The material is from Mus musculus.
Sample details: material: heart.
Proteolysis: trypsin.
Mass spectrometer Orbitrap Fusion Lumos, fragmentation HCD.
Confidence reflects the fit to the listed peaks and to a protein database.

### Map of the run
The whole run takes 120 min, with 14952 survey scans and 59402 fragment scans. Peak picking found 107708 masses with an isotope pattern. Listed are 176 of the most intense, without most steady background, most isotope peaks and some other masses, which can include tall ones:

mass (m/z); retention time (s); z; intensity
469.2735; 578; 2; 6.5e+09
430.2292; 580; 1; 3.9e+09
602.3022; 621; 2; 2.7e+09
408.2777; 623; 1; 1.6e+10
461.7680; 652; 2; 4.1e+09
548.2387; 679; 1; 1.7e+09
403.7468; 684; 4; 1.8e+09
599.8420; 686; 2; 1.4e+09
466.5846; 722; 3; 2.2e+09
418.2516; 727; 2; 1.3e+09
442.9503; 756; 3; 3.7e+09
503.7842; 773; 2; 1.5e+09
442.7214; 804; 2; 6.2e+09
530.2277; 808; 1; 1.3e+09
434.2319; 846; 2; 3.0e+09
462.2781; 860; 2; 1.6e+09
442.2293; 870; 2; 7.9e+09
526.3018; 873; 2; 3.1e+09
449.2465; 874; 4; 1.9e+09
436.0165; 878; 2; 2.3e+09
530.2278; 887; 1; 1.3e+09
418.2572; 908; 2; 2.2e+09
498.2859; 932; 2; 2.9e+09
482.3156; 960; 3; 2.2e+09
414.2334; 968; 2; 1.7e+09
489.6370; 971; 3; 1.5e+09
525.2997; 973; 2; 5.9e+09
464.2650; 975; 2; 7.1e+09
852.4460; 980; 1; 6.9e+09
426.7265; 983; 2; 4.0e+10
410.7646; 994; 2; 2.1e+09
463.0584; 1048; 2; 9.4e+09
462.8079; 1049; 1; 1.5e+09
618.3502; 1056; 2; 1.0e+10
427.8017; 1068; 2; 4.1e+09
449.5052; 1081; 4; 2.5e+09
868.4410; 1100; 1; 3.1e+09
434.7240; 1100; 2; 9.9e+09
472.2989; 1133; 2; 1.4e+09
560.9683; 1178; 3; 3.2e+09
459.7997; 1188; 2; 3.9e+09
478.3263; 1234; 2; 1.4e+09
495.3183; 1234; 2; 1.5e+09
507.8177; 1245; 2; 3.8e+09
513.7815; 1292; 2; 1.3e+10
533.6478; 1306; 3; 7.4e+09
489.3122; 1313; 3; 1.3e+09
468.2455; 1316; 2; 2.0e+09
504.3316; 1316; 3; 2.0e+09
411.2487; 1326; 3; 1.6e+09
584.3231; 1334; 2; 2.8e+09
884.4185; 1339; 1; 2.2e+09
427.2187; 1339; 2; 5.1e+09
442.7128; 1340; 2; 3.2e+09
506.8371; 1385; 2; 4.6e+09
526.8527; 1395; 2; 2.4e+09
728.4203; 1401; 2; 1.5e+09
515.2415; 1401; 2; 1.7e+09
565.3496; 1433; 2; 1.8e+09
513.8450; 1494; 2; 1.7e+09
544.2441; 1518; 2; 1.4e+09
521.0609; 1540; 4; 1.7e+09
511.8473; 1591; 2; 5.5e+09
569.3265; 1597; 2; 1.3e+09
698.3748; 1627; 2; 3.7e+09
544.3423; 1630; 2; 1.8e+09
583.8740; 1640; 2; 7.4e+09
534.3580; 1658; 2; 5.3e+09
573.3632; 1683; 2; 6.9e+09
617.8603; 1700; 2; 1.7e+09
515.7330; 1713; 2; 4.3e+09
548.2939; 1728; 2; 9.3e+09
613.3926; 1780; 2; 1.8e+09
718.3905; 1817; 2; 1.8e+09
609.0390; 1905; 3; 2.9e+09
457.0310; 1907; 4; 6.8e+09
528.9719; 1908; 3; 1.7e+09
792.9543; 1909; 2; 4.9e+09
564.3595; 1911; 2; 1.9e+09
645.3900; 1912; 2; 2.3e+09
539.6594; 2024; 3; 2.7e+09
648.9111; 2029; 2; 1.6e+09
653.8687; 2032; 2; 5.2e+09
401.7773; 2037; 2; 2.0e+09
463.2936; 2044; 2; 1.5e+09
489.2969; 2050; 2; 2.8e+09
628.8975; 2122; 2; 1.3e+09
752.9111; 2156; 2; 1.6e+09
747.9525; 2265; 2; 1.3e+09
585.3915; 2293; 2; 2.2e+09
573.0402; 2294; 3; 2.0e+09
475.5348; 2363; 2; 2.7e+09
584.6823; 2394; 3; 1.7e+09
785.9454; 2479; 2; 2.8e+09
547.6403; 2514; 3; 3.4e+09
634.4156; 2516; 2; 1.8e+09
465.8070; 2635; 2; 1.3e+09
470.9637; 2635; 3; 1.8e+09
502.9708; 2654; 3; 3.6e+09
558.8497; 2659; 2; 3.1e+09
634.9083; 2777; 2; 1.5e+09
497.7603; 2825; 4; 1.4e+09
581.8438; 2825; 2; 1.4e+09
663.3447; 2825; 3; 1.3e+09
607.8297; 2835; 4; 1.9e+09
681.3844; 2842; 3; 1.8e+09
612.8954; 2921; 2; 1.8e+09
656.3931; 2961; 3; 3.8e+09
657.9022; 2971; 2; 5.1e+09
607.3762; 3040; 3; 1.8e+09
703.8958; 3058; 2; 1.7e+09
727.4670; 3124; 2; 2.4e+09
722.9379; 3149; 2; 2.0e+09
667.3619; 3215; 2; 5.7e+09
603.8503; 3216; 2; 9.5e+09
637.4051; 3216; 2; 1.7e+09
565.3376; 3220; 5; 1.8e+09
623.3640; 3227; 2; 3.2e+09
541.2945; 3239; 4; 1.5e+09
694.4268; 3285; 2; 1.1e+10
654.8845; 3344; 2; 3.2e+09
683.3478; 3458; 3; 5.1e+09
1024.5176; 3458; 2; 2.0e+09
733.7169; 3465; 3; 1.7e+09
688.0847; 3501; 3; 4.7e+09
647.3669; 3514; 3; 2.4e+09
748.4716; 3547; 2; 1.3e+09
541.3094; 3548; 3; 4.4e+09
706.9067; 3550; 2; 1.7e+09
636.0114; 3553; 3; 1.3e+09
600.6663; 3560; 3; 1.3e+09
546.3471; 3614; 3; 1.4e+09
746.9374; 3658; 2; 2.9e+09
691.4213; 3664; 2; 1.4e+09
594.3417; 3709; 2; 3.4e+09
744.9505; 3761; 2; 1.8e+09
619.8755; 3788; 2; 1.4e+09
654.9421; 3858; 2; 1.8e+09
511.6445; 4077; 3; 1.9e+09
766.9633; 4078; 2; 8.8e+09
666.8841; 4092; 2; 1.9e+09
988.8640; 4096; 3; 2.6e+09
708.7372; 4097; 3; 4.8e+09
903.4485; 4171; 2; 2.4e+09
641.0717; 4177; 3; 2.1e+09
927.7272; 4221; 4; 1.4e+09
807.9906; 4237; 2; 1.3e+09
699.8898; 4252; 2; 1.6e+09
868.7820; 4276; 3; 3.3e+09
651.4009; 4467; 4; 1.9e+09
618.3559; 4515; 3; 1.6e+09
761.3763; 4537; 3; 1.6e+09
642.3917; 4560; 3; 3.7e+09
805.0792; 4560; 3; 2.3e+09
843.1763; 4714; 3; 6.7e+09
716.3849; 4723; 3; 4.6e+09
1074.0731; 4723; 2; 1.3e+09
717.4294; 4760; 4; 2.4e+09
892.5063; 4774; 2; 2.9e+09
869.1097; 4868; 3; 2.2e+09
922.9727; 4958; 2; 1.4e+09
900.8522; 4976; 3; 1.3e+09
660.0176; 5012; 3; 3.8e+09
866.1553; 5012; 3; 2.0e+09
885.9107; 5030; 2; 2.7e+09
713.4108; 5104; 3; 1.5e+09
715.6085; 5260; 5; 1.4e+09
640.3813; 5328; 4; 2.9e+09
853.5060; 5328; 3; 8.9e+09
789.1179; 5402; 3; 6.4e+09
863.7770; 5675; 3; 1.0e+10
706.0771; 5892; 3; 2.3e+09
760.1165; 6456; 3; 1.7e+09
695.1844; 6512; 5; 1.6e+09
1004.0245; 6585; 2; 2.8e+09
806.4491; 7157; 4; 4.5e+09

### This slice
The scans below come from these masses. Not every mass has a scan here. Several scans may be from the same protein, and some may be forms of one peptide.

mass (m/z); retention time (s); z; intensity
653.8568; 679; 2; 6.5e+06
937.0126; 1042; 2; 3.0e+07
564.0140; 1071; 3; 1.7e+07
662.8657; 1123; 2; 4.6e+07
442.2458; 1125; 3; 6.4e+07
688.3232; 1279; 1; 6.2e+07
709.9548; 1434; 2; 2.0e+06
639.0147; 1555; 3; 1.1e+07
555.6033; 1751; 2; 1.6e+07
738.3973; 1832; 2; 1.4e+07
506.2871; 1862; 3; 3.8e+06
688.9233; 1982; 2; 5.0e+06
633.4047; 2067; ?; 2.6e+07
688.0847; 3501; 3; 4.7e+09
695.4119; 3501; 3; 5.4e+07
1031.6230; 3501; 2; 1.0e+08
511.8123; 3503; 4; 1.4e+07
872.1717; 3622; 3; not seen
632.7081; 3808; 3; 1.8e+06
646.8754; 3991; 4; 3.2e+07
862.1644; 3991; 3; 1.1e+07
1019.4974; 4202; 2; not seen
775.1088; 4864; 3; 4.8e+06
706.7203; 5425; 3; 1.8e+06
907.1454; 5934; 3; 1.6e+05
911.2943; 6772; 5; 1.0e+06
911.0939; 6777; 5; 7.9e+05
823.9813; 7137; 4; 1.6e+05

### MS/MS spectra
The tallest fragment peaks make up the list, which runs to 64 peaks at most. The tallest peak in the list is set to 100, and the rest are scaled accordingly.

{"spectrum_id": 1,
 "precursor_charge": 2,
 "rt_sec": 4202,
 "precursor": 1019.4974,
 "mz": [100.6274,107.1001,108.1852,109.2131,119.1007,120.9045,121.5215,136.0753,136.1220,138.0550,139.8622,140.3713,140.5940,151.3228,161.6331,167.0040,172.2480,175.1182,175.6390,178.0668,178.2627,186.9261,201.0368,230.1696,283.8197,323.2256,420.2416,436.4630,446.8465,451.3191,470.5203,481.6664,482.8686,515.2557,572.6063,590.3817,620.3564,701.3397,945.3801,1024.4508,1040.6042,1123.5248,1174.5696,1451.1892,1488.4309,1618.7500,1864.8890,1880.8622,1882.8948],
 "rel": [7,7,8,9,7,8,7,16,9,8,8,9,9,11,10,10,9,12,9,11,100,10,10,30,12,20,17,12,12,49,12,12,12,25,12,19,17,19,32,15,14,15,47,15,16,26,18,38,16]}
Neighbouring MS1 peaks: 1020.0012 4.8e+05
Explained peaks: y1 175.1182, b1 420.2416, y5 515.2557, b3 620.3564, y6 701.3397, b6 1024.4508, b7 1123.5248, y10 1174.5696, y14 1618.7500
Match: (tmtpro)-DSLEDC(cam)VTIWGPEGR, very strong

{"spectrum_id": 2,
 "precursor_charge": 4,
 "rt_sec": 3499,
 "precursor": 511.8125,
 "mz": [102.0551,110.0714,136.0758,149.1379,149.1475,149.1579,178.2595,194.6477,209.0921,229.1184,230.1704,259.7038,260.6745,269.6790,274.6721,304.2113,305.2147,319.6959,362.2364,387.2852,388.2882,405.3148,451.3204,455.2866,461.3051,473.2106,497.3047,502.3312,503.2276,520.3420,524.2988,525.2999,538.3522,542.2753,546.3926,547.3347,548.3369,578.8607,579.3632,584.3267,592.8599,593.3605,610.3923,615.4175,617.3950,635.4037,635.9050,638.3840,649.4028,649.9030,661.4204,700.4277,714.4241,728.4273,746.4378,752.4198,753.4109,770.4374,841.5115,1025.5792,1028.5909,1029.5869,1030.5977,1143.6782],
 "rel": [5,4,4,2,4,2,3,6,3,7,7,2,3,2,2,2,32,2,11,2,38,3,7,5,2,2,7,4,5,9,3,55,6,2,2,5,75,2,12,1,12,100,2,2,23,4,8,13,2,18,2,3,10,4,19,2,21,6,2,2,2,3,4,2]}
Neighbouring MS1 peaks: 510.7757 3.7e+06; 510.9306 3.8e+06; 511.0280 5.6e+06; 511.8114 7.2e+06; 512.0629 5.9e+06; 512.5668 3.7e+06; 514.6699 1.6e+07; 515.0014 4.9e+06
Explained peaks: none
Match: unidentified

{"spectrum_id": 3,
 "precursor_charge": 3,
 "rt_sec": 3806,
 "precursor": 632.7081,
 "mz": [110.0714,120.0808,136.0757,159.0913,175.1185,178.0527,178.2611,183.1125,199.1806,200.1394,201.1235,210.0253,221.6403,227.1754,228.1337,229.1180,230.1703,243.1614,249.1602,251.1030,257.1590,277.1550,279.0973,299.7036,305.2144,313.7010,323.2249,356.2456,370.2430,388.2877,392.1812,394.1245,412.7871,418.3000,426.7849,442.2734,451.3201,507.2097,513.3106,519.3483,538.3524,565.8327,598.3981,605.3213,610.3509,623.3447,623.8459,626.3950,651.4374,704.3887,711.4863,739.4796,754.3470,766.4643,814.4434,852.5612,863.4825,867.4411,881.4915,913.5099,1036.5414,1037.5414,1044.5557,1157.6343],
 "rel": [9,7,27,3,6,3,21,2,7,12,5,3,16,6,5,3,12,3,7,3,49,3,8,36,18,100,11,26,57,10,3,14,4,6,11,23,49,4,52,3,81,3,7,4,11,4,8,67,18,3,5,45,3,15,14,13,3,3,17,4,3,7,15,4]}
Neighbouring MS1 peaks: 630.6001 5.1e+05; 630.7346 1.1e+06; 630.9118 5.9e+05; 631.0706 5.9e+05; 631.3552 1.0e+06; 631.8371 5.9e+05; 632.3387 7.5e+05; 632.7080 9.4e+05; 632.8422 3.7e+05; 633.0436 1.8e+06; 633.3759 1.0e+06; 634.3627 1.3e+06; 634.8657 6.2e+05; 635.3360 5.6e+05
Explained peaks: imm. H 110.0714, imm. Y 136.0757, internal LS-18 183.1125, internal LI-28 199.1806, internal LS 201.1235, b1^2 221.6403, internal LI 227.1754, internal DL 229.1180, internal IY-28 249.1602, internal YD-28 251.1030, b2^2 257.1590, internal IY 277.1550, internal YD 279.0973, whole tag 305.2144, b3^2 313.7010, b4^2 370.2430, internal IYD 392.1812, internal YDD 394.1245, b5^2 426.7849, b1 442.2734, y1 451.3201, internal IYDD 507.2097, b2 513.3106, y2 538.3524, b7^2 565.8327, a3 598.3981, b8^2 623.3447, b3 626.3950, y3 651.4374, a4 711.4863, b4 739.4796, y4 766.4643, b5 852.5612, y5-18 863.4825, y5 881.4915, y6 1044.5557, y7 1157.6343
Match: (tmtpro)-HALIIYDDLSK(tmtpro), very strong

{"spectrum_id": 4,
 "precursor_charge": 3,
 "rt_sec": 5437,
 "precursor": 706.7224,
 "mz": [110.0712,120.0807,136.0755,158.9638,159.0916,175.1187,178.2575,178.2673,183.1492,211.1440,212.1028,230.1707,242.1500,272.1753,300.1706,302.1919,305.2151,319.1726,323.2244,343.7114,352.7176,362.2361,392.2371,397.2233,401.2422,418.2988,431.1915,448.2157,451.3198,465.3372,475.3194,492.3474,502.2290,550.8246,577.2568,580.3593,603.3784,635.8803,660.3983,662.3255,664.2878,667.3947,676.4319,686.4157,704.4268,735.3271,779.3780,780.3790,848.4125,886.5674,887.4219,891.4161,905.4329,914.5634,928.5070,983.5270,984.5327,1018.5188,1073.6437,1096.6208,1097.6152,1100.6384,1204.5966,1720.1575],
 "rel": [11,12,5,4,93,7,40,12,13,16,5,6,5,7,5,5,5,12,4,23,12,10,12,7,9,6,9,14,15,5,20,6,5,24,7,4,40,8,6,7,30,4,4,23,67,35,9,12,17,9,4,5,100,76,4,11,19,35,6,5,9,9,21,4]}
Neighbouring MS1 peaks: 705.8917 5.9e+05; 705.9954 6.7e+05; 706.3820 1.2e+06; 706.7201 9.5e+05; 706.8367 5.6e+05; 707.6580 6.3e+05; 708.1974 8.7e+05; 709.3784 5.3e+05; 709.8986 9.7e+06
Explained peaks: imm. W 159.0916, y1 175.1187, internal PL-28 183.1492, internal PL 211.1440, internal LQ 242.1500, internal LW-28 272.1753, internal LW 300.1706, whole tag 305.2151, y3 319.1726, b1 362.2361, internal PLW 397.2233, y4-17 431.1915, y4 448.2157, b2 475.3194, y5 577.2568, b3 603.3784, y6 664.2878, a4 676.4319, b4-18 686.4157, b4 704.4268, y7 735.3271, y8 848.4125, a6 886.5674, y9-18 887.4219, y9 905.4329, b6 914.5634, y10 1018.5188, b7 1100.6384, y11 1204.5966
Match: (tmtpro)-GLQTPLWIGLASEEGSR, very strong

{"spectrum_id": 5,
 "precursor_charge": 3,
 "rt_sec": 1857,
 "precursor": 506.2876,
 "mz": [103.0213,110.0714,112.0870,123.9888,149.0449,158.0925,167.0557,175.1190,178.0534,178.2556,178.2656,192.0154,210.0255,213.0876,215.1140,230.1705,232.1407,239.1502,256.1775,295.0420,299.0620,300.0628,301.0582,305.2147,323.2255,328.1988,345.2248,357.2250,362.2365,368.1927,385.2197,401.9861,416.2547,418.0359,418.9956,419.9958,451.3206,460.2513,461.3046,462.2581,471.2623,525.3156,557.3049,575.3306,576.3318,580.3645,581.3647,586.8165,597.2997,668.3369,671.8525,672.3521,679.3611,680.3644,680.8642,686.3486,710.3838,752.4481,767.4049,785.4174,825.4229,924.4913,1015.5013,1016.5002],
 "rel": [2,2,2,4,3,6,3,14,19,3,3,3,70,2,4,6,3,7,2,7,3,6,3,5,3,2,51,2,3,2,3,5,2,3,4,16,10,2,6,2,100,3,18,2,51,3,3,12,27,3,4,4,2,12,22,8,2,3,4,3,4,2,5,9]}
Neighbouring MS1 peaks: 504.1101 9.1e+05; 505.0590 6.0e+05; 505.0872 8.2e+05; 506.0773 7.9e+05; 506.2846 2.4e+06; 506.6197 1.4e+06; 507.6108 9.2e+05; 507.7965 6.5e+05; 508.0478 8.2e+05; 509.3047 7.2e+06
Explained peaks: imm. R-17 112.0870, y1-17 158.0925, y1 175.1190, internal PD 213.0876, y2-17 215.1140, y2 232.1407, internal VR 256.1775, whole tag 305.2147, y3-17 328.1988, y3 345.2248, b1 362.2365, internal VRE 385.2197, b5^2 416.2547, y4 460.2513, b2 461.3046, y8-18^2 462.2581, y8^2 471.2623, y5 557.3049, b3 576.3318, b8^2 586.8165, y6-18 668.3369, y6 686.3486, y7-17 825.4229, y8-17 924.4913
Match: (tmtpro)-GVDVREPDIGR, very strong

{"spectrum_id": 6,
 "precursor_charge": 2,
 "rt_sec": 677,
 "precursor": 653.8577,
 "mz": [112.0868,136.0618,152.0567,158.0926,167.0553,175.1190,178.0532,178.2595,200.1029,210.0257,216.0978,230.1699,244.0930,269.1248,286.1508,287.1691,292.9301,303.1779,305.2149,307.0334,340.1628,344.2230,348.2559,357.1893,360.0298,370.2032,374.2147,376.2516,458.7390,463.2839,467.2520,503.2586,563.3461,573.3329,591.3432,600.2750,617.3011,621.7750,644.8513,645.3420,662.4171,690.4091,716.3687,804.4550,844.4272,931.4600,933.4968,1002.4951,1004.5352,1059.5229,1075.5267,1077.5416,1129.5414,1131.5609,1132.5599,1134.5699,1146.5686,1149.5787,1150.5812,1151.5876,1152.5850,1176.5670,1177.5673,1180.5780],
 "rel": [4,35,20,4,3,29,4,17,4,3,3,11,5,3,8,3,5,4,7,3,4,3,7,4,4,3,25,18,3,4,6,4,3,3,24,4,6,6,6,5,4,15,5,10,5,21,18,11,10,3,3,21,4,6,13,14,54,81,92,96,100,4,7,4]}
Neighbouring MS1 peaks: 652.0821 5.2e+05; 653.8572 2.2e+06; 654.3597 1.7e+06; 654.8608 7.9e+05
Explained peaks: imm. R-17 112.0868, y1-17 158.0926, y1 175.1190, y2-17 286.1508, y2 303.1779, whole tag 305.2149, a1 348.2559, y3-17 357.1893, y3 374.2147, b1 376.2516, b2 463.2839, y4 503.2586, a3 563.3461, b3-18 573.3329, b3 591.3432, y5-17 600.2750, y5 617.3011, p-18^2 644.8513, p-17^2 645.3420, a4 662.4171, b4 690.4091, y6 716.3687, b5 804.4550, y7 844.4272, y8 931.4600, b6 933.4968, b7 1004.5352
Match: (tmtpro)-ASQVNEAQR, very strong

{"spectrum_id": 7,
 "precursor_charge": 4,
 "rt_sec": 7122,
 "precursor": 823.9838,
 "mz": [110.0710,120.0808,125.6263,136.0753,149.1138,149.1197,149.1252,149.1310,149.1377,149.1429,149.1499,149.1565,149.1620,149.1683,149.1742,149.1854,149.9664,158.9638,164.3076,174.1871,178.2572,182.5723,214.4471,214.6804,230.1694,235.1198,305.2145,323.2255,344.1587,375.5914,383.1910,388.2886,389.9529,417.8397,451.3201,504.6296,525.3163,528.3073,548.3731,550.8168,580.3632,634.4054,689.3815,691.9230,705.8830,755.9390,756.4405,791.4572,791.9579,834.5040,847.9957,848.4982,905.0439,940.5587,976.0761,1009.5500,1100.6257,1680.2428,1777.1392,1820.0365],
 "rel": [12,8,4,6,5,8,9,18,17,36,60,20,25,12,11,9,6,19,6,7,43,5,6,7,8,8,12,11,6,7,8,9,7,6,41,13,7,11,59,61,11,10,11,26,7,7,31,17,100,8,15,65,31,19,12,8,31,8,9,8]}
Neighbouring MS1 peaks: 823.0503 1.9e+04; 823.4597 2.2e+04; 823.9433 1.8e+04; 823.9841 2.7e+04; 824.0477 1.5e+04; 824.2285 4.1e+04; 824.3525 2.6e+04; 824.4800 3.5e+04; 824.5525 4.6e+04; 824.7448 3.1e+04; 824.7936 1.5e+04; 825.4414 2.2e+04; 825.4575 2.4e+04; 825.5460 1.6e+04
Explained peaks: imm. F 120.0808, whole tag 305.2145, y1 451.3201, y2 548.3731, y7^2 550.8168, b6^2 634.4054, b7^2 691.9230, b8^2 756.4405, b9^2 791.9579, b10^2 848.4982, b11^2 905.0439, b12^2 940.5587, b13^2 976.0761, y7 1100.6257
Match: (tmtpro)-GLK(tmtpro)NVFDEAILAALEPPETQPK(tmtpro), very strong

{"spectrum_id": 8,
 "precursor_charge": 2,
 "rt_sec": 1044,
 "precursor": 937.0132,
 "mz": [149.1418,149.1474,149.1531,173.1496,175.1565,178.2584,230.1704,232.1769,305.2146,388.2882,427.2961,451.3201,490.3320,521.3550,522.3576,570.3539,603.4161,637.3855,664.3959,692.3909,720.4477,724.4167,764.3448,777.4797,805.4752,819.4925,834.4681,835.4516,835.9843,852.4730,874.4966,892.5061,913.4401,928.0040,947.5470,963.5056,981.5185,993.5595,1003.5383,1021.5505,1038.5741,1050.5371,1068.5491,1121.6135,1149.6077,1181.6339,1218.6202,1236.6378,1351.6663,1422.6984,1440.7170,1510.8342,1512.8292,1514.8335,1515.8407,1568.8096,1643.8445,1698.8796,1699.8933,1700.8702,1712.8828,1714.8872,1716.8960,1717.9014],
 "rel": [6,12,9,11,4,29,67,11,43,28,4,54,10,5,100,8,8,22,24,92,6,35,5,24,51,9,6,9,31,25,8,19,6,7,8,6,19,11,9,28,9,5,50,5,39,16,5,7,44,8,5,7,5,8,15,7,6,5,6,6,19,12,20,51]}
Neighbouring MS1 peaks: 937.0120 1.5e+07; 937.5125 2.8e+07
Explained peaks: whole tag 305.2146, y1 451.3201, internal GK(tmtpro) 490.3320, y2 522.3576, internal GK(tmtpro)I 603.4161, y3 637.3855, a4 664.3959, b4 692.3909, y4 724.4167, a5 777.4797, b5 805.4752, y5-18 834.4681, y5-17 835.4516, y10^2 835.9843, y5 852.4730, b6-18 874.4966, b6 892.5061, p-18^2 928.0040, y6-18 963.5056, y6 981.5185, a7 993.5595, b7-18 1003.5383, b7 1021.5505, y7-18 1050.5371, y7 1068.5491, a8 1121.6135, b8 1149.6077, y8 1181.6339, b9-18 1218.6202, b9 1236.6378, b10 1351.6663, b11 1422.6984
Match: SDGK(tmtpro)ISEQSDAK(tmtpro), very strong

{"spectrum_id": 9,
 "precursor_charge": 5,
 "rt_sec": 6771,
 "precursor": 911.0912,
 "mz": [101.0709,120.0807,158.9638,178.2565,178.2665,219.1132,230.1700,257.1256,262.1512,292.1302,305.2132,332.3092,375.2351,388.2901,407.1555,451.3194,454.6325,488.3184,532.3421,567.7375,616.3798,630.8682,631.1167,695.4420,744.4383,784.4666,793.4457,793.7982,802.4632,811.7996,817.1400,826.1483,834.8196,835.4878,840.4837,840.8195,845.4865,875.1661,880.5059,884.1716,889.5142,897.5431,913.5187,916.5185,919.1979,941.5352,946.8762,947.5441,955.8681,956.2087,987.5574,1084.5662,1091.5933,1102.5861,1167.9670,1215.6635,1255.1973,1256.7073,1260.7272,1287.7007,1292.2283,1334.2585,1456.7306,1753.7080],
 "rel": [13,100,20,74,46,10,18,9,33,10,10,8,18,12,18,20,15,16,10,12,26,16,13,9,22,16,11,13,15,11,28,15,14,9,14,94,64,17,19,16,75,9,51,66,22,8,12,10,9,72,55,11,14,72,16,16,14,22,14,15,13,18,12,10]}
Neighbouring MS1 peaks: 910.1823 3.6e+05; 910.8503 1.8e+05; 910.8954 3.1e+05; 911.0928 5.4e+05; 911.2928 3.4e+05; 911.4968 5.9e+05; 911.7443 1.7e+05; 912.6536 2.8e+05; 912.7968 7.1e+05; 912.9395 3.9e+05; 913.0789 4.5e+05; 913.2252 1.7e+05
Explained peaks: imm. Q 101.0709, imm. F 120.0807, y2 262.1512, internal FGS 292.1302, whole tag 305.2132, y3 375.2351, internal FGSD 407.1555, y4 488.3184, b2 532.3421, y5 616.3798, y6 744.4383, y7 845.4865, y8 916.5185, y9 987.5574, y10-18 1084.5662, y10 1102.5861, y11 1215.6635, y14-18 1456.7306
Match: (tmtpro)-QVAGTM(ox)K(tmtpro)LELAQYREVAAFAQFGSDLDAATQQLLSR, strong

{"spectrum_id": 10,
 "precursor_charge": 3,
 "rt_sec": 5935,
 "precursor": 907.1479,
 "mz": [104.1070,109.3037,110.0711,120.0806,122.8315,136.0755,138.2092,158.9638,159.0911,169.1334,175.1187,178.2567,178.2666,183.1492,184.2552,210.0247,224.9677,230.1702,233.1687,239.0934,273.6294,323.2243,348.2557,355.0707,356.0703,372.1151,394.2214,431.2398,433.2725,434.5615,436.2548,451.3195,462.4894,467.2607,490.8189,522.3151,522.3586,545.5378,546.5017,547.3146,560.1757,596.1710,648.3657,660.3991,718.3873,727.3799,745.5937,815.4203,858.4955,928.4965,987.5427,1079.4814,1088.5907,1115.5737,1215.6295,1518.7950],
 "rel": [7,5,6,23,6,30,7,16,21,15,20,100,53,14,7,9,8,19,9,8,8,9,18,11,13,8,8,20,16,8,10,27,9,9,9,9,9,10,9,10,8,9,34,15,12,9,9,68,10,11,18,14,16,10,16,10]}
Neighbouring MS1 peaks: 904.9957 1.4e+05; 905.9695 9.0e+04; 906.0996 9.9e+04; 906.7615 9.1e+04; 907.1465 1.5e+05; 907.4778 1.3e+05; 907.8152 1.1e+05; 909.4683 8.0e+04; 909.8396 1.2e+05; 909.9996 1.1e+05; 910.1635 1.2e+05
Explained peaks: imm. Y 136.0755, imm. W 159.0911, y1 175.1187, b1 433.2725, b2 547.3146, b3 648.3657, y7 815.4203, b5 858.4955, y8 928.4965, b6 987.5427, b7 1088.5907, y10 1215.6295
Match: (tmtpro)-QNTPLETPVGYTWIPMLQNGR, very strong

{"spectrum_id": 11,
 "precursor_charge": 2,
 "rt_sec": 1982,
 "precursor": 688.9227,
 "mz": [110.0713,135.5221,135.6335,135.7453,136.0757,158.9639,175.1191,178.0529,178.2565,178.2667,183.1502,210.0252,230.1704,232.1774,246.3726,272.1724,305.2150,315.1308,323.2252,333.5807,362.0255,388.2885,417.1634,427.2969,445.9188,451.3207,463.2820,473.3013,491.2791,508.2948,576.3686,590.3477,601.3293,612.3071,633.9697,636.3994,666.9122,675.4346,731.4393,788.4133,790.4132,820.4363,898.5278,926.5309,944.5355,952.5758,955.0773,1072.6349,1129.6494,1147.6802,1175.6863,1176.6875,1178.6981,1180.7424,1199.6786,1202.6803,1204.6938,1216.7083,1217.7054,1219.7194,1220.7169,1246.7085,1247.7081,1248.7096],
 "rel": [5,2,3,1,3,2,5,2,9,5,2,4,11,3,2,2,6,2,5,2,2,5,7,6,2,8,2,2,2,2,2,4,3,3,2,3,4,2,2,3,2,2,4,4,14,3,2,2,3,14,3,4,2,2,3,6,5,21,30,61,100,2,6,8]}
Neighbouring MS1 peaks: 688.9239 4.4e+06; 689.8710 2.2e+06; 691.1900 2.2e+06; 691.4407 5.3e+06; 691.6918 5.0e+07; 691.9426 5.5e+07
Explained peaks: none
Match: no reliable match

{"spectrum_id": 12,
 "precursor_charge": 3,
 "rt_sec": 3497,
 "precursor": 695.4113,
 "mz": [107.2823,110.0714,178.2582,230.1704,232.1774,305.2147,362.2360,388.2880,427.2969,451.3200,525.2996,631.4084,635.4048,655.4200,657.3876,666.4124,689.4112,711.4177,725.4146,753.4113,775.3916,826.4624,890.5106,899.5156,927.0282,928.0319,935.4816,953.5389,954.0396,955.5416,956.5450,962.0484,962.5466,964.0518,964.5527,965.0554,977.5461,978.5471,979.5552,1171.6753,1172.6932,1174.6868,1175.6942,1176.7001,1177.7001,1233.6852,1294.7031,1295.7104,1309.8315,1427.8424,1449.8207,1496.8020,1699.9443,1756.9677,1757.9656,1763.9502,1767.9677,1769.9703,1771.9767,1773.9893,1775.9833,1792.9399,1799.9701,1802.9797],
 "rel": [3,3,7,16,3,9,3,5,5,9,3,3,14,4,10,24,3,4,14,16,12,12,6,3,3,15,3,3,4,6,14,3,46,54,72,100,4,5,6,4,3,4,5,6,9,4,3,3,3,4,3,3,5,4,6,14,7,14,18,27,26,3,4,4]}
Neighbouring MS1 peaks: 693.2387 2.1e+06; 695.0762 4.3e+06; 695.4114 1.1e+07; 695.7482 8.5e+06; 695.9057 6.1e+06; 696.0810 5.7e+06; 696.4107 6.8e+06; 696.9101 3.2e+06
Explained peaks: whole tag 305.2147, b1 362.2360, y1 451.3200, b2 525.2996, y3 635.4048, y6^2 655.4200, p-18^3 689.4112, b7^2 725.4146, b4 775.3916, y6 1309.8315, b7 1449.8207
Match: (tmtpro)-GYLDK(tmtpro)LEPSK(tmtpro) + a sodium ion in place of a proton (+21.982 Da) (site open), weak

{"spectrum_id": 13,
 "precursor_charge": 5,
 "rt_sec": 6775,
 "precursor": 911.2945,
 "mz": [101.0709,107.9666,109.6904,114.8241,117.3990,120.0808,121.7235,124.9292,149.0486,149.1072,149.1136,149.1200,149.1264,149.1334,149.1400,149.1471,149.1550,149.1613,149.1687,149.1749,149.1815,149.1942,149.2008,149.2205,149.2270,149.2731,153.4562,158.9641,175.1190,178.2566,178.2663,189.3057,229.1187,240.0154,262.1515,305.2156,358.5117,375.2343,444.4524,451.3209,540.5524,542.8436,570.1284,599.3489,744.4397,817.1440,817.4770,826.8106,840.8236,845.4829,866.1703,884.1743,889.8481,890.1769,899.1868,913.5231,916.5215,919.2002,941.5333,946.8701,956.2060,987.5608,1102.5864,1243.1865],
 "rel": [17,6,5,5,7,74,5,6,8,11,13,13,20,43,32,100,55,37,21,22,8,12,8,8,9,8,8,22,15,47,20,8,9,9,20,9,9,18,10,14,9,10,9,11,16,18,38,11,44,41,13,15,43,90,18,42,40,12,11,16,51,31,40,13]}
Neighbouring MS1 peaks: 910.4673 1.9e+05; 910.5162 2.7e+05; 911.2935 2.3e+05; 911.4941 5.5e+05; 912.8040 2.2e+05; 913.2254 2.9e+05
Explained peaks: imm. Q 101.0709, imm. F 120.0808, y1 175.1190, y2 262.1515, whole tag 305.2156, y3 375.2343, y5-17 599.3489, y6 744.4397, y7 845.4829, y8 916.5215, y9 987.5608, y10 1102.5864
Match: (tmtpro)-QVAGTM(ox)K(tmtpro)LELAQYREVAAFAQFGSDLDAATQQLLSR selected as M+1, weak

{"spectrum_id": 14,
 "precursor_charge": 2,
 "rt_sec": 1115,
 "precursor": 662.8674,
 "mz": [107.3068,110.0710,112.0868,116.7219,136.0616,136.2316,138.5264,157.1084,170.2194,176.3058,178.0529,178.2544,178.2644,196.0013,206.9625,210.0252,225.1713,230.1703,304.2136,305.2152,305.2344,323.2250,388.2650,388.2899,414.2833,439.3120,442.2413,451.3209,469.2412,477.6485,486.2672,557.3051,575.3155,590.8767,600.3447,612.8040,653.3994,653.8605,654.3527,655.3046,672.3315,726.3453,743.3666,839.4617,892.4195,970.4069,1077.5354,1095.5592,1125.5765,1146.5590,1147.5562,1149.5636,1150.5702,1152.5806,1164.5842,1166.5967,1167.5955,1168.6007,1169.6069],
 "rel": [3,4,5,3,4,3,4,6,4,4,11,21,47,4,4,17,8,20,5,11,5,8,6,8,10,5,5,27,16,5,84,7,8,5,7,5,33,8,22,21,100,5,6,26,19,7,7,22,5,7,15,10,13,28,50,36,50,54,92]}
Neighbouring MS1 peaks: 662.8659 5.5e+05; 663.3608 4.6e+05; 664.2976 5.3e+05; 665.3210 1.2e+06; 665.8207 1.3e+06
Explained peaks: imm. R-17 112.0868, whole tag 305.2152, y1 451.3209, b4-17 469.2412, b4 486.2672, b5 557.3051, y3 653.3994, p-18^2 653.8605, p-17^2 654.3527, b6-17 655.3046, b6 672.3315, b7-17 726.3453, b7 743.3666, y5 839.4617
Match: RLTDADAMK(tmtpro), very strong

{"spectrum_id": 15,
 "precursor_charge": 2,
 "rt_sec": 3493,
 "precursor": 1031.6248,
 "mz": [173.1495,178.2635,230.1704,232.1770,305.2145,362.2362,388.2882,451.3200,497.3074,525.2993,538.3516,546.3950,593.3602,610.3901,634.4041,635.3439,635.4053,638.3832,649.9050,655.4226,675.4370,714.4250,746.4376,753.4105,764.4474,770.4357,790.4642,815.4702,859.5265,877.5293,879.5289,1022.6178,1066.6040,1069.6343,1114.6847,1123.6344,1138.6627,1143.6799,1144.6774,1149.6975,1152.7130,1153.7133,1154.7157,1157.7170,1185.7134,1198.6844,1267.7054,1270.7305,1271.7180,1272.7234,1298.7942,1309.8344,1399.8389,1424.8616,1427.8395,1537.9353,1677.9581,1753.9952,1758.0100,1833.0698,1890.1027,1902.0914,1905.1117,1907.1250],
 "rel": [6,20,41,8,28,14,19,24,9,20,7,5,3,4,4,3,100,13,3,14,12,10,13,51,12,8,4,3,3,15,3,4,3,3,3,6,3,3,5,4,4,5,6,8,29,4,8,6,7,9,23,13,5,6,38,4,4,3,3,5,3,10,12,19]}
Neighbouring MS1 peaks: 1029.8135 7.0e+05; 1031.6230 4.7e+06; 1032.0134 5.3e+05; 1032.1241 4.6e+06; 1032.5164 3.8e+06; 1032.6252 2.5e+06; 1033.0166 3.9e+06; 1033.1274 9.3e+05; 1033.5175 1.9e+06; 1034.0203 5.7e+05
Explained peaks: whole tag 305.2145, b1 362.2362, y1 451.3200, a2 497.3074, b2 525.2993, y2 538.3516, internal K(tmtpro)L 546.3950, b5^2 593.3602, a3 610.3901, y3 635.4053, b3 638.3832, b6^2 649.9050, y6^2 655.4226, internal K(tmtpro)LE 675.4370, b7^2 714.4250, y4-18 746.4376, b4 753.4105, y4 764.4474, internal DK(tmtpro)LE 790.4642, y5-18 859.5265, y5 877.5293, p-18^2 1022.6178, a5 1157.7170, b5 1185.7134, b6 1298.7942, y6 1309.8344, a7 1399.8389, y7 1424.8616, b7 1427.8395, y8 1537.9353
Match: (tmtpro)-GYLDK(tmtpro)LEPSK(tmtpro), very strong

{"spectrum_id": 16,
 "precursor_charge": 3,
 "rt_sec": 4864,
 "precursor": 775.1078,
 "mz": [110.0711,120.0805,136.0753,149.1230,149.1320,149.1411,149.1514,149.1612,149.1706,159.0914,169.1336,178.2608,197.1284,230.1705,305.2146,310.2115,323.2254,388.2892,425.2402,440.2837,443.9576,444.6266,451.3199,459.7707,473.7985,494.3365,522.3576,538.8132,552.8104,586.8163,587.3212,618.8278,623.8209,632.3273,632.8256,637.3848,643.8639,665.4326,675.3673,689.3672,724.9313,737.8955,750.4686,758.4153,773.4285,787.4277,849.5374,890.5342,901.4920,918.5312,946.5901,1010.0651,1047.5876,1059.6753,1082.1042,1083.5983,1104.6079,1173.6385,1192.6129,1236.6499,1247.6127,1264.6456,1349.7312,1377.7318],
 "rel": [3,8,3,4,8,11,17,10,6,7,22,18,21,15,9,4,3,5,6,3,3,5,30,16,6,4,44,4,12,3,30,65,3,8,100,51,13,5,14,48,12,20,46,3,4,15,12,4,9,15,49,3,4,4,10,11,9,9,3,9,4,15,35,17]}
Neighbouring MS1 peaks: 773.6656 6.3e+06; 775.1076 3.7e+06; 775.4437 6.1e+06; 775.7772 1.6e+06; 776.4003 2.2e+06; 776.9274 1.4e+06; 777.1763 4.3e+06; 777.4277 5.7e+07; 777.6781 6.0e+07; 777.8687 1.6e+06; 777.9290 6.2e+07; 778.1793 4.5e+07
Explained peaks: imm. W 159.0914, internal PV-28 169.1336, internal PV 197.1284, whole tag 305.2146, internal LPV 310.2115, internal PVID 425.2402, y1 451.3199, b5^2 459.7707, y6^2 473.7985, y2 522.3576, b6^2 552.8104, b7-18^2 623.8209, b7^2 632.8256, y3 637.3848, b8^2 689.3672, b9^2 737.8955, y4 750.4686, b10^2 787.4277, y5 849.5374, a5 890.5342, b12^2 901.4920, b5 918.5312, y6 946.5901, y7 1059.6753, b6 1104.6079, a7 1236.6499, b7-17 1247.6127, b7 1264.6456, a8 1349.7312, b8 1377.7318
Match: (tmtpro)-RNTLEWC(cam)LPVIDAK(tmtpro), very strong

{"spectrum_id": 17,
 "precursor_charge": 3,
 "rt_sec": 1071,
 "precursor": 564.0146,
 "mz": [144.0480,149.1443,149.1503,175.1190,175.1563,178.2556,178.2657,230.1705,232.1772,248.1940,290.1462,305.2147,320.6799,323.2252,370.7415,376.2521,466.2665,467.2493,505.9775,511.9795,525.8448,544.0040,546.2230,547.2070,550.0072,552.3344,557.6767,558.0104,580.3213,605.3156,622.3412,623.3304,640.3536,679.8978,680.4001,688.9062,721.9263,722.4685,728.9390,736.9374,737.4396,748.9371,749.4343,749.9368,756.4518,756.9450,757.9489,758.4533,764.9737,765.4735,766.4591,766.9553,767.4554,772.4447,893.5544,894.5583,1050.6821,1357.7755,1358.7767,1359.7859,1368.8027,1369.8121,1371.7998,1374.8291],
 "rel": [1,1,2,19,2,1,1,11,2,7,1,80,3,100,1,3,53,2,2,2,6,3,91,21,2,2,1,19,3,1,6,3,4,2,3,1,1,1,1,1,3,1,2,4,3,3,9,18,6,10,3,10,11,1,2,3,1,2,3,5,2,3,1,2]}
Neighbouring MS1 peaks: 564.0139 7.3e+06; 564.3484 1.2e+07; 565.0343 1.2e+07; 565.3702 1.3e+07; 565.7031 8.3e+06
Explained peaks: y1 175.1190, y2 290.1462, whole tag 305.2147, y5^2 320.6799, b1 376.2521, b4^2 525.8448, p-18^3 558.0104, y5-18 622.3412, y5-17 623.3304, y5 640.3536, b4 1050.6821
Match: (tmtpro)-ALK(tmtpro)EPPRDR, very strong

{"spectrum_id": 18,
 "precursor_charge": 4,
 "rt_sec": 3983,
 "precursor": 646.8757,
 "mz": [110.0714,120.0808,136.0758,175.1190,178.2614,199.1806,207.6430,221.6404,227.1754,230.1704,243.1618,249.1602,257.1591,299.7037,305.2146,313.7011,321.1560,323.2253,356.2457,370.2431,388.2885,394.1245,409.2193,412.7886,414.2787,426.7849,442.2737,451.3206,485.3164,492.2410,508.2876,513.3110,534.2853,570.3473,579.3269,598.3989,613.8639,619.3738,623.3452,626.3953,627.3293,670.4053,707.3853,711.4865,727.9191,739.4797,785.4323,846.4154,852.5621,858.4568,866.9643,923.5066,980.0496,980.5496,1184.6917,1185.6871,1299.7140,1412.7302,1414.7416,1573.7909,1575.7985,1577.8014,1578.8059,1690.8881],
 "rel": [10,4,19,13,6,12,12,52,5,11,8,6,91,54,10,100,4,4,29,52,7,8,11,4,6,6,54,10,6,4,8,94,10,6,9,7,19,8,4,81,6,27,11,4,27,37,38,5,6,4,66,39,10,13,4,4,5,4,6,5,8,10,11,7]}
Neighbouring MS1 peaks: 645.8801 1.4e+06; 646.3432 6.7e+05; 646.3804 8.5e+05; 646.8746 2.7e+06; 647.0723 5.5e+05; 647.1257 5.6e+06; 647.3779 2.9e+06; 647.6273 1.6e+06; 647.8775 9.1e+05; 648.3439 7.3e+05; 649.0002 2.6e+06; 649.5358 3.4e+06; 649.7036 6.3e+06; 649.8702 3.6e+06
Compared with scan 3, this peptide measures about 688.37 Da heavier. Recurring here: that scan's b2^2, b3, b3^2, b4, b4^2, b5, b5^2 and b8^2.
Explained peaks: imm. H 110.0714, imm. Y 136.0758, y1 175.1190, internal LI-28 199.1806, b1^2 221.6404, internal LI 227.1754, b2^2 257.1591, whole tag 305.2146, b3^2 313.7011, y2-17 321.1560, b4^2 370.2431, internal YDD 394.1245, y3 409.2193, a1 414.2787, b5^2 426.7849, b1 442.2737, a2 485.3164, y4 508.2876, b2 513.3110, y7^2 570.3473, y5 579.3269, a3 598.3989, y8^2 613.8639, b8^2 623.3452, b3 626.3953, y9^2 670.4053, y6 707.3853, a4 711.4865, y10^2 727.9191, b4 739.4797, y11^2 785.4323, b5 852.5621, y12-17^2 858.4568, y12^2 866.9643, y13^2 923.5066, y14^2 980.0496, y14^2 isotope 980.5496
Match: (tmtpro)-HALIIYDDLSK(tmtpro)QAVAYR, very strong

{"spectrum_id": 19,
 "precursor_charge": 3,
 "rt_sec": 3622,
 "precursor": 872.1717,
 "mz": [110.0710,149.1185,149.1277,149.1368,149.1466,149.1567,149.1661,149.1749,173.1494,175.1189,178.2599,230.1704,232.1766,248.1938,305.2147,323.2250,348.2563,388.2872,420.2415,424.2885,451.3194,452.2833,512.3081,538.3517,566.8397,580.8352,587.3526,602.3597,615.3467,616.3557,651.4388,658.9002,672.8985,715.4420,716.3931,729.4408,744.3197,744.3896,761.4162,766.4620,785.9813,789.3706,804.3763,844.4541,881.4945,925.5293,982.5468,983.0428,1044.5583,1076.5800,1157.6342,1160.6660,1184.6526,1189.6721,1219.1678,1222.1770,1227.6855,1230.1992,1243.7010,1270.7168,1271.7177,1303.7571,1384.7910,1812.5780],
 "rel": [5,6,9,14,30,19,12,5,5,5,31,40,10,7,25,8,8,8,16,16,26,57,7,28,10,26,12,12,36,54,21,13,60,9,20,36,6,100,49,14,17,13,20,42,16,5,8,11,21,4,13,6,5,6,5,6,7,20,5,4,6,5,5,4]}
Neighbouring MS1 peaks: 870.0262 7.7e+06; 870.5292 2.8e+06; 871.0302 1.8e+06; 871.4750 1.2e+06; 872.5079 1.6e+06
Compared with scan 3, this peptide measures about 718.39 Da heavier. Recurring here: scan 3's y1, y2, y3, y4, y5, y6 and y7. Moved by the same mass, divided by the ion's charge: scan 3's b1 to 1160.6660 (b5 here), b1^2 to 580.8352 (b5^2 here), b2^2 to 616.3557 (b6^2 here), b3^2 to 672.8985 (b7^2 here), b4^2 to 729.4408 (b8^2 here).
Explained peaks: imm. H 110.0710, whole tag 305.2147, b1 420.2415, y1 451.3194, b4^2 512.3081, y2 538.3517, b5^2 580.8352, b6^2 616.3557, y3 651.4388, b7^2 672.8985, b8^2 729.4408, y4 766.4620, b9^2 785.9813, y5 881.4945, b12^2 982.5468, b12^2 isotope 983.0428, y6 1044.5583, y7 1157.6342, b5 1160.6660, y8 1270.7168, y8 isotope 1271.7177
Match: (tmtpro)-DNGK(tmtpro)HALIIYDDLSK(tmtpro), very strong

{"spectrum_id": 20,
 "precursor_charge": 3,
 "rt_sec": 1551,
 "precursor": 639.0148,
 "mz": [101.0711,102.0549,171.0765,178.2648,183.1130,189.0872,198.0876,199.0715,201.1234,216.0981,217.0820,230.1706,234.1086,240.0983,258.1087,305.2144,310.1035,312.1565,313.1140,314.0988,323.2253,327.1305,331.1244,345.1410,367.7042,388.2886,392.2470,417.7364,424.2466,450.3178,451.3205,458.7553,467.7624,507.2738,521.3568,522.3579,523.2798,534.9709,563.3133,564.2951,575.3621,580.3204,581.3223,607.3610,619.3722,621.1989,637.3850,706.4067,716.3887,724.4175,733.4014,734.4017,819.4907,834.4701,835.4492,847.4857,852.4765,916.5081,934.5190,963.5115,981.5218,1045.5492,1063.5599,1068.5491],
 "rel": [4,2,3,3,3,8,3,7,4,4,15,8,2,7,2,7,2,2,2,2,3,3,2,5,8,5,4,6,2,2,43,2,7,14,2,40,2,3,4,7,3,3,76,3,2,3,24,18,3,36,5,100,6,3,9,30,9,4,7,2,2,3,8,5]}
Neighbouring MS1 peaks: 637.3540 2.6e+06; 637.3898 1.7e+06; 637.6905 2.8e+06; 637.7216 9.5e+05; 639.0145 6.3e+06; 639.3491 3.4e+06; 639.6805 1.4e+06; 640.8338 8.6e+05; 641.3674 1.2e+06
Against scan 8, this peptide measures about 42.01 Da heavier. Recurring here: that scan's y1, y2, y3, y4, y5, y6 and y7. Shifted by that mass: that scan's b4 to 734.4017, b5 to 847.4857, b6 to 934.5190, b7 to 1063.5599.
Explained peaks: imm. Q 101.0711, imm. E 102.0549, internal IS-18 183.1130, internal SE-28 189.0872, internal QS-18 198.0876, internal SE-18 199.0715, internal IS 201.1234, internal QS 216.0981, internal SE 217.0820, internal EQ-18 240.0983, internal EQ 258.1087, whole tag 305.2144, internal QSD-18 313.1140, internal SEQ-18 327.1305, internal QSD 331.1244, internal SEQ 345.1410, b4^2 367.7042, b1 392.2470, y5-18^2 417.7364, b5^2 424.2466, y1 451.3205, b6-18^2 458.7553, b6^2 467.7624, b2 507.2738, y2 522.3579, b7-18^2 523.2798, b3 564.2951, y3-18 619.3722, y3 637.3850, y4-18 706.4067, b4-18 716.3887, y4 724.4175, b4 734.4017, a5 819.4907, y5-18 834.4701, y5-17 835.4492, b5 847.4857, y5 852.4765, b6-18 916.5081, b6 934.5190, y6-18 963.5115, y6 981.5218, b7-18 1045.5492, b7 1063.5599, y7 1068.5491
Match: (tmtpro)-SDGK(ac)ISEQSDAK(tmtpro), strong

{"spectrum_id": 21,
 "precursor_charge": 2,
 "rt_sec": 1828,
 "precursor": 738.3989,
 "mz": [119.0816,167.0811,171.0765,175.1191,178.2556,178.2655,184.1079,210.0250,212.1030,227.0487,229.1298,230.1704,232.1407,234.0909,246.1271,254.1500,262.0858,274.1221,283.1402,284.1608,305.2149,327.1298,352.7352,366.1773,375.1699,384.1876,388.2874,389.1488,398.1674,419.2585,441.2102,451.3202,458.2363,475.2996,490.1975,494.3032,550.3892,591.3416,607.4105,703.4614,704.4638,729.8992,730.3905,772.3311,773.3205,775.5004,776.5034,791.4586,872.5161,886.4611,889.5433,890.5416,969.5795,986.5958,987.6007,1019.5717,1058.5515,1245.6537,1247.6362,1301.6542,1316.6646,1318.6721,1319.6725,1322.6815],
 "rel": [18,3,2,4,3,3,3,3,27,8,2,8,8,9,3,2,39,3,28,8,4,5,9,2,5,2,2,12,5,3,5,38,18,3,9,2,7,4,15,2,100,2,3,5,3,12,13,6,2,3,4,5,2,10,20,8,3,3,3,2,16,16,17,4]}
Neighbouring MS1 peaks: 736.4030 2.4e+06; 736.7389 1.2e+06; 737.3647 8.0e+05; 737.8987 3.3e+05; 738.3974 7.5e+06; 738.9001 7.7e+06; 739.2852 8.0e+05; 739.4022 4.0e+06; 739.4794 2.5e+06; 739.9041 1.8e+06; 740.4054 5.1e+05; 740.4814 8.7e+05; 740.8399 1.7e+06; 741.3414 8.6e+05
Explained peaks: internal PN-28 184.1079, internal PN 212.1030, a2 234.0909, internal C(cam)L-28 246.1271, internal PGV 254.1500, b2 262.0858, internal C(cam)L 274.1221, internal PNA 283.1402, whole tag 305.2149, internal DPN 327.1298, b3 375.1699, internal C(cam)LD 389.1488, internal DPNA 398.1674, y1 451.3202, b4 490.1975, y2 550.3892, y3 607.4105, y4 704.4638, b7 772.3311, y5 775.5004, y6-17 872.5161, y6 889.5433, y7 986.5958
Match: TC(cam)LDPNAPGVK(tmtpro), very strong

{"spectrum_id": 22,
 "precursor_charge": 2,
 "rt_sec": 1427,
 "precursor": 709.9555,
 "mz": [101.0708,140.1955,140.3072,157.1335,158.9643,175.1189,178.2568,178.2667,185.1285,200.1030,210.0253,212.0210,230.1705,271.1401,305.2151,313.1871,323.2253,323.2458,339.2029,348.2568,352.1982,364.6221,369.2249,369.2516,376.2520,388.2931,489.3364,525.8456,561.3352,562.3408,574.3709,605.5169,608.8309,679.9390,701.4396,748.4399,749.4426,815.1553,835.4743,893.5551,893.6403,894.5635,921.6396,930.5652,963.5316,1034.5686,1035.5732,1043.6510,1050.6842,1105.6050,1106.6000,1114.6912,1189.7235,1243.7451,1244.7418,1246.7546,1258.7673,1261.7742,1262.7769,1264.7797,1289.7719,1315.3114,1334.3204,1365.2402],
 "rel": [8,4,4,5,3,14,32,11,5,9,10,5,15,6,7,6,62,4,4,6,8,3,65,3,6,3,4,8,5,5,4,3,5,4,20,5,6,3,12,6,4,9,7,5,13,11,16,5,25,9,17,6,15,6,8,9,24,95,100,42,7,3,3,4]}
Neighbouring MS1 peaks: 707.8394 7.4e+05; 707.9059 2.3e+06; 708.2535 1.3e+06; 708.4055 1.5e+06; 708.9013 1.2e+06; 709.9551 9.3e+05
Compared with scan 17, the neutral mass is about 271.13 Da lighter. Shared peaks include scan 17's b1, b4, b4^2 and y1. Moved by the same mass: that scan's y5 to 369.2249 (y3 here).
Explained peaks: y1 175.1189, whole tag 305.2151, a1 348.2568, y3-17 352.1982, y3 369.2249, b1 376.2520, b2 489.3364, b4^2 525.8456, b5^2 574.3709, p-17^2 701.4396, a3 893.6403, b3 921.6396, y5 930.5652, y6 1043.6510, b4 1050.6842
Match: (tmtpro)-ALK(tmtpro)EPPR, very strong

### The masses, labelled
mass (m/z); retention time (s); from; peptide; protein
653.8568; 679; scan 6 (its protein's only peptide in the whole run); (tmtpro)-ASQVNEAQR; Hspg2 (rests on one peptide)
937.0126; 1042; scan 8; SDGK(tmtpro)ISEQSDAK(tmtpro); Atp5f1a
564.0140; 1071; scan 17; (tmtpro)-ALK(tmtpro)EPPRDR; Rpl12
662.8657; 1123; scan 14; RLTDADAMK(tmtpro); Atp5f1a
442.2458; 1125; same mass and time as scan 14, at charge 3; RLTDADAMK(tmtpro); Atp5f1a
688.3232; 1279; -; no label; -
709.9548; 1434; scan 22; (tmtpro)-ALK(tmtpro)EPPR; Rpl12
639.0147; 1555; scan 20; (tmtpro)-SDGK(ac)ISEQSDAK(tmtpro); Atp5f1a
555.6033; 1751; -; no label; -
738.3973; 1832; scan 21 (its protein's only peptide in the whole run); TC(cam)LDPNAPGVK(tmtpro); Ppbp (rests on one peptide)
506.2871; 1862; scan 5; (tmtpro)-GVDVREPDIGR; Mrc2
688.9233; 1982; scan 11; no label; -
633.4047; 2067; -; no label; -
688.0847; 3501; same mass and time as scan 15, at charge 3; (tmtpro)-GYLDK(tmtpro)LEPSK(tmtpro); Atp5f1a
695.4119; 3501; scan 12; (tmtpro)-GYLDK(tmtpro)LEPSK(tmtpro), carrying a sodium ion in place of a proton (+21.982 Da) at an undetermined site (only a guess); Atp5f1a, if the peptide is right
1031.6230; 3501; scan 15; (tmtpro)-GYLDK(tmtpro)LEPSK(tmtpro); Atp5f1a
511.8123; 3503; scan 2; no label; -
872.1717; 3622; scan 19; (tmtpro)-DNGK(tmtpro)HALIIYDDLSK(tmtpro); Atp5f1a
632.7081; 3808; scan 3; (tmtpro)-HALIIYDDLSK(tmtpro); Atp5f1a
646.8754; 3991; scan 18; (tmtpro)-HALIIYDDLSK(tmtpro)QAVAYR; Atp5f1a
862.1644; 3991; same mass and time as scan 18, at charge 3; (tmtpro)-HALIIYDDLSK(tmtpro)QAVAYR; Atp5f1a
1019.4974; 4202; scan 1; (tmtpro)-DSLEDC(cam)VTIWGPEGR; Mrc2
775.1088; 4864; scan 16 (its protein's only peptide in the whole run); (tmtpro)-RNTLEWC(cam)LPVIDAK(tmtpro); Arcn1 (rests on one peptide)
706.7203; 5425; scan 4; (tmtpro)-GLQTPLWIGLASEEGSR; Mrc2
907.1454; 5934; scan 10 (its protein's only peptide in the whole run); (tmtpro)-QNTPLETPVGYTWIPMLQNGR; Dock7 (rests on one peptide)
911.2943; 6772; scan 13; (tmtpro)-QVAGTM(ox)K(tmtpro)LELAQYREVAAFAQFGSDLDAATQQLLSR selected as M+1 (uncertain); Atp5f1a, if the peptide is right
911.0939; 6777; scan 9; (tmtpro)-QVAGTM(ox)K(tmtpro)LELAQYREVAAFAQFGSDLDAATQQLLSR; Atp5f1a
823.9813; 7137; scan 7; (tmtpro)-GLK(tmtpro)NVFDEAILAALEPPETQPK(tmtpro); a variant or close relative of Cdc42

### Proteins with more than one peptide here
- Scans 1, 4 and 5: 3 peptides of C-type mannose receptor 2 (Mrc2, Q64449). These scans cover residues 475-489, 812-822 and 1177-1193 of its 1479 residues.
- Scans 3, 8, 9, 14, 15, 18, 19 and 20: 7 peptides of ATP synthase F(1) complex subunit alpha, mitochondrial (Atp5f1a, Q03265). These scans cover residues 262-270, 302-322, 428-463, 494-503 and 528-539 of its 553 residues. Scans 12 and 13 may belong here too.
- Scans 17 and 22: 2 peptides of Large ribosomal subunit protein uL11 (Rpl12, P35979). These scans cover residues 84-92 of its 165 residues.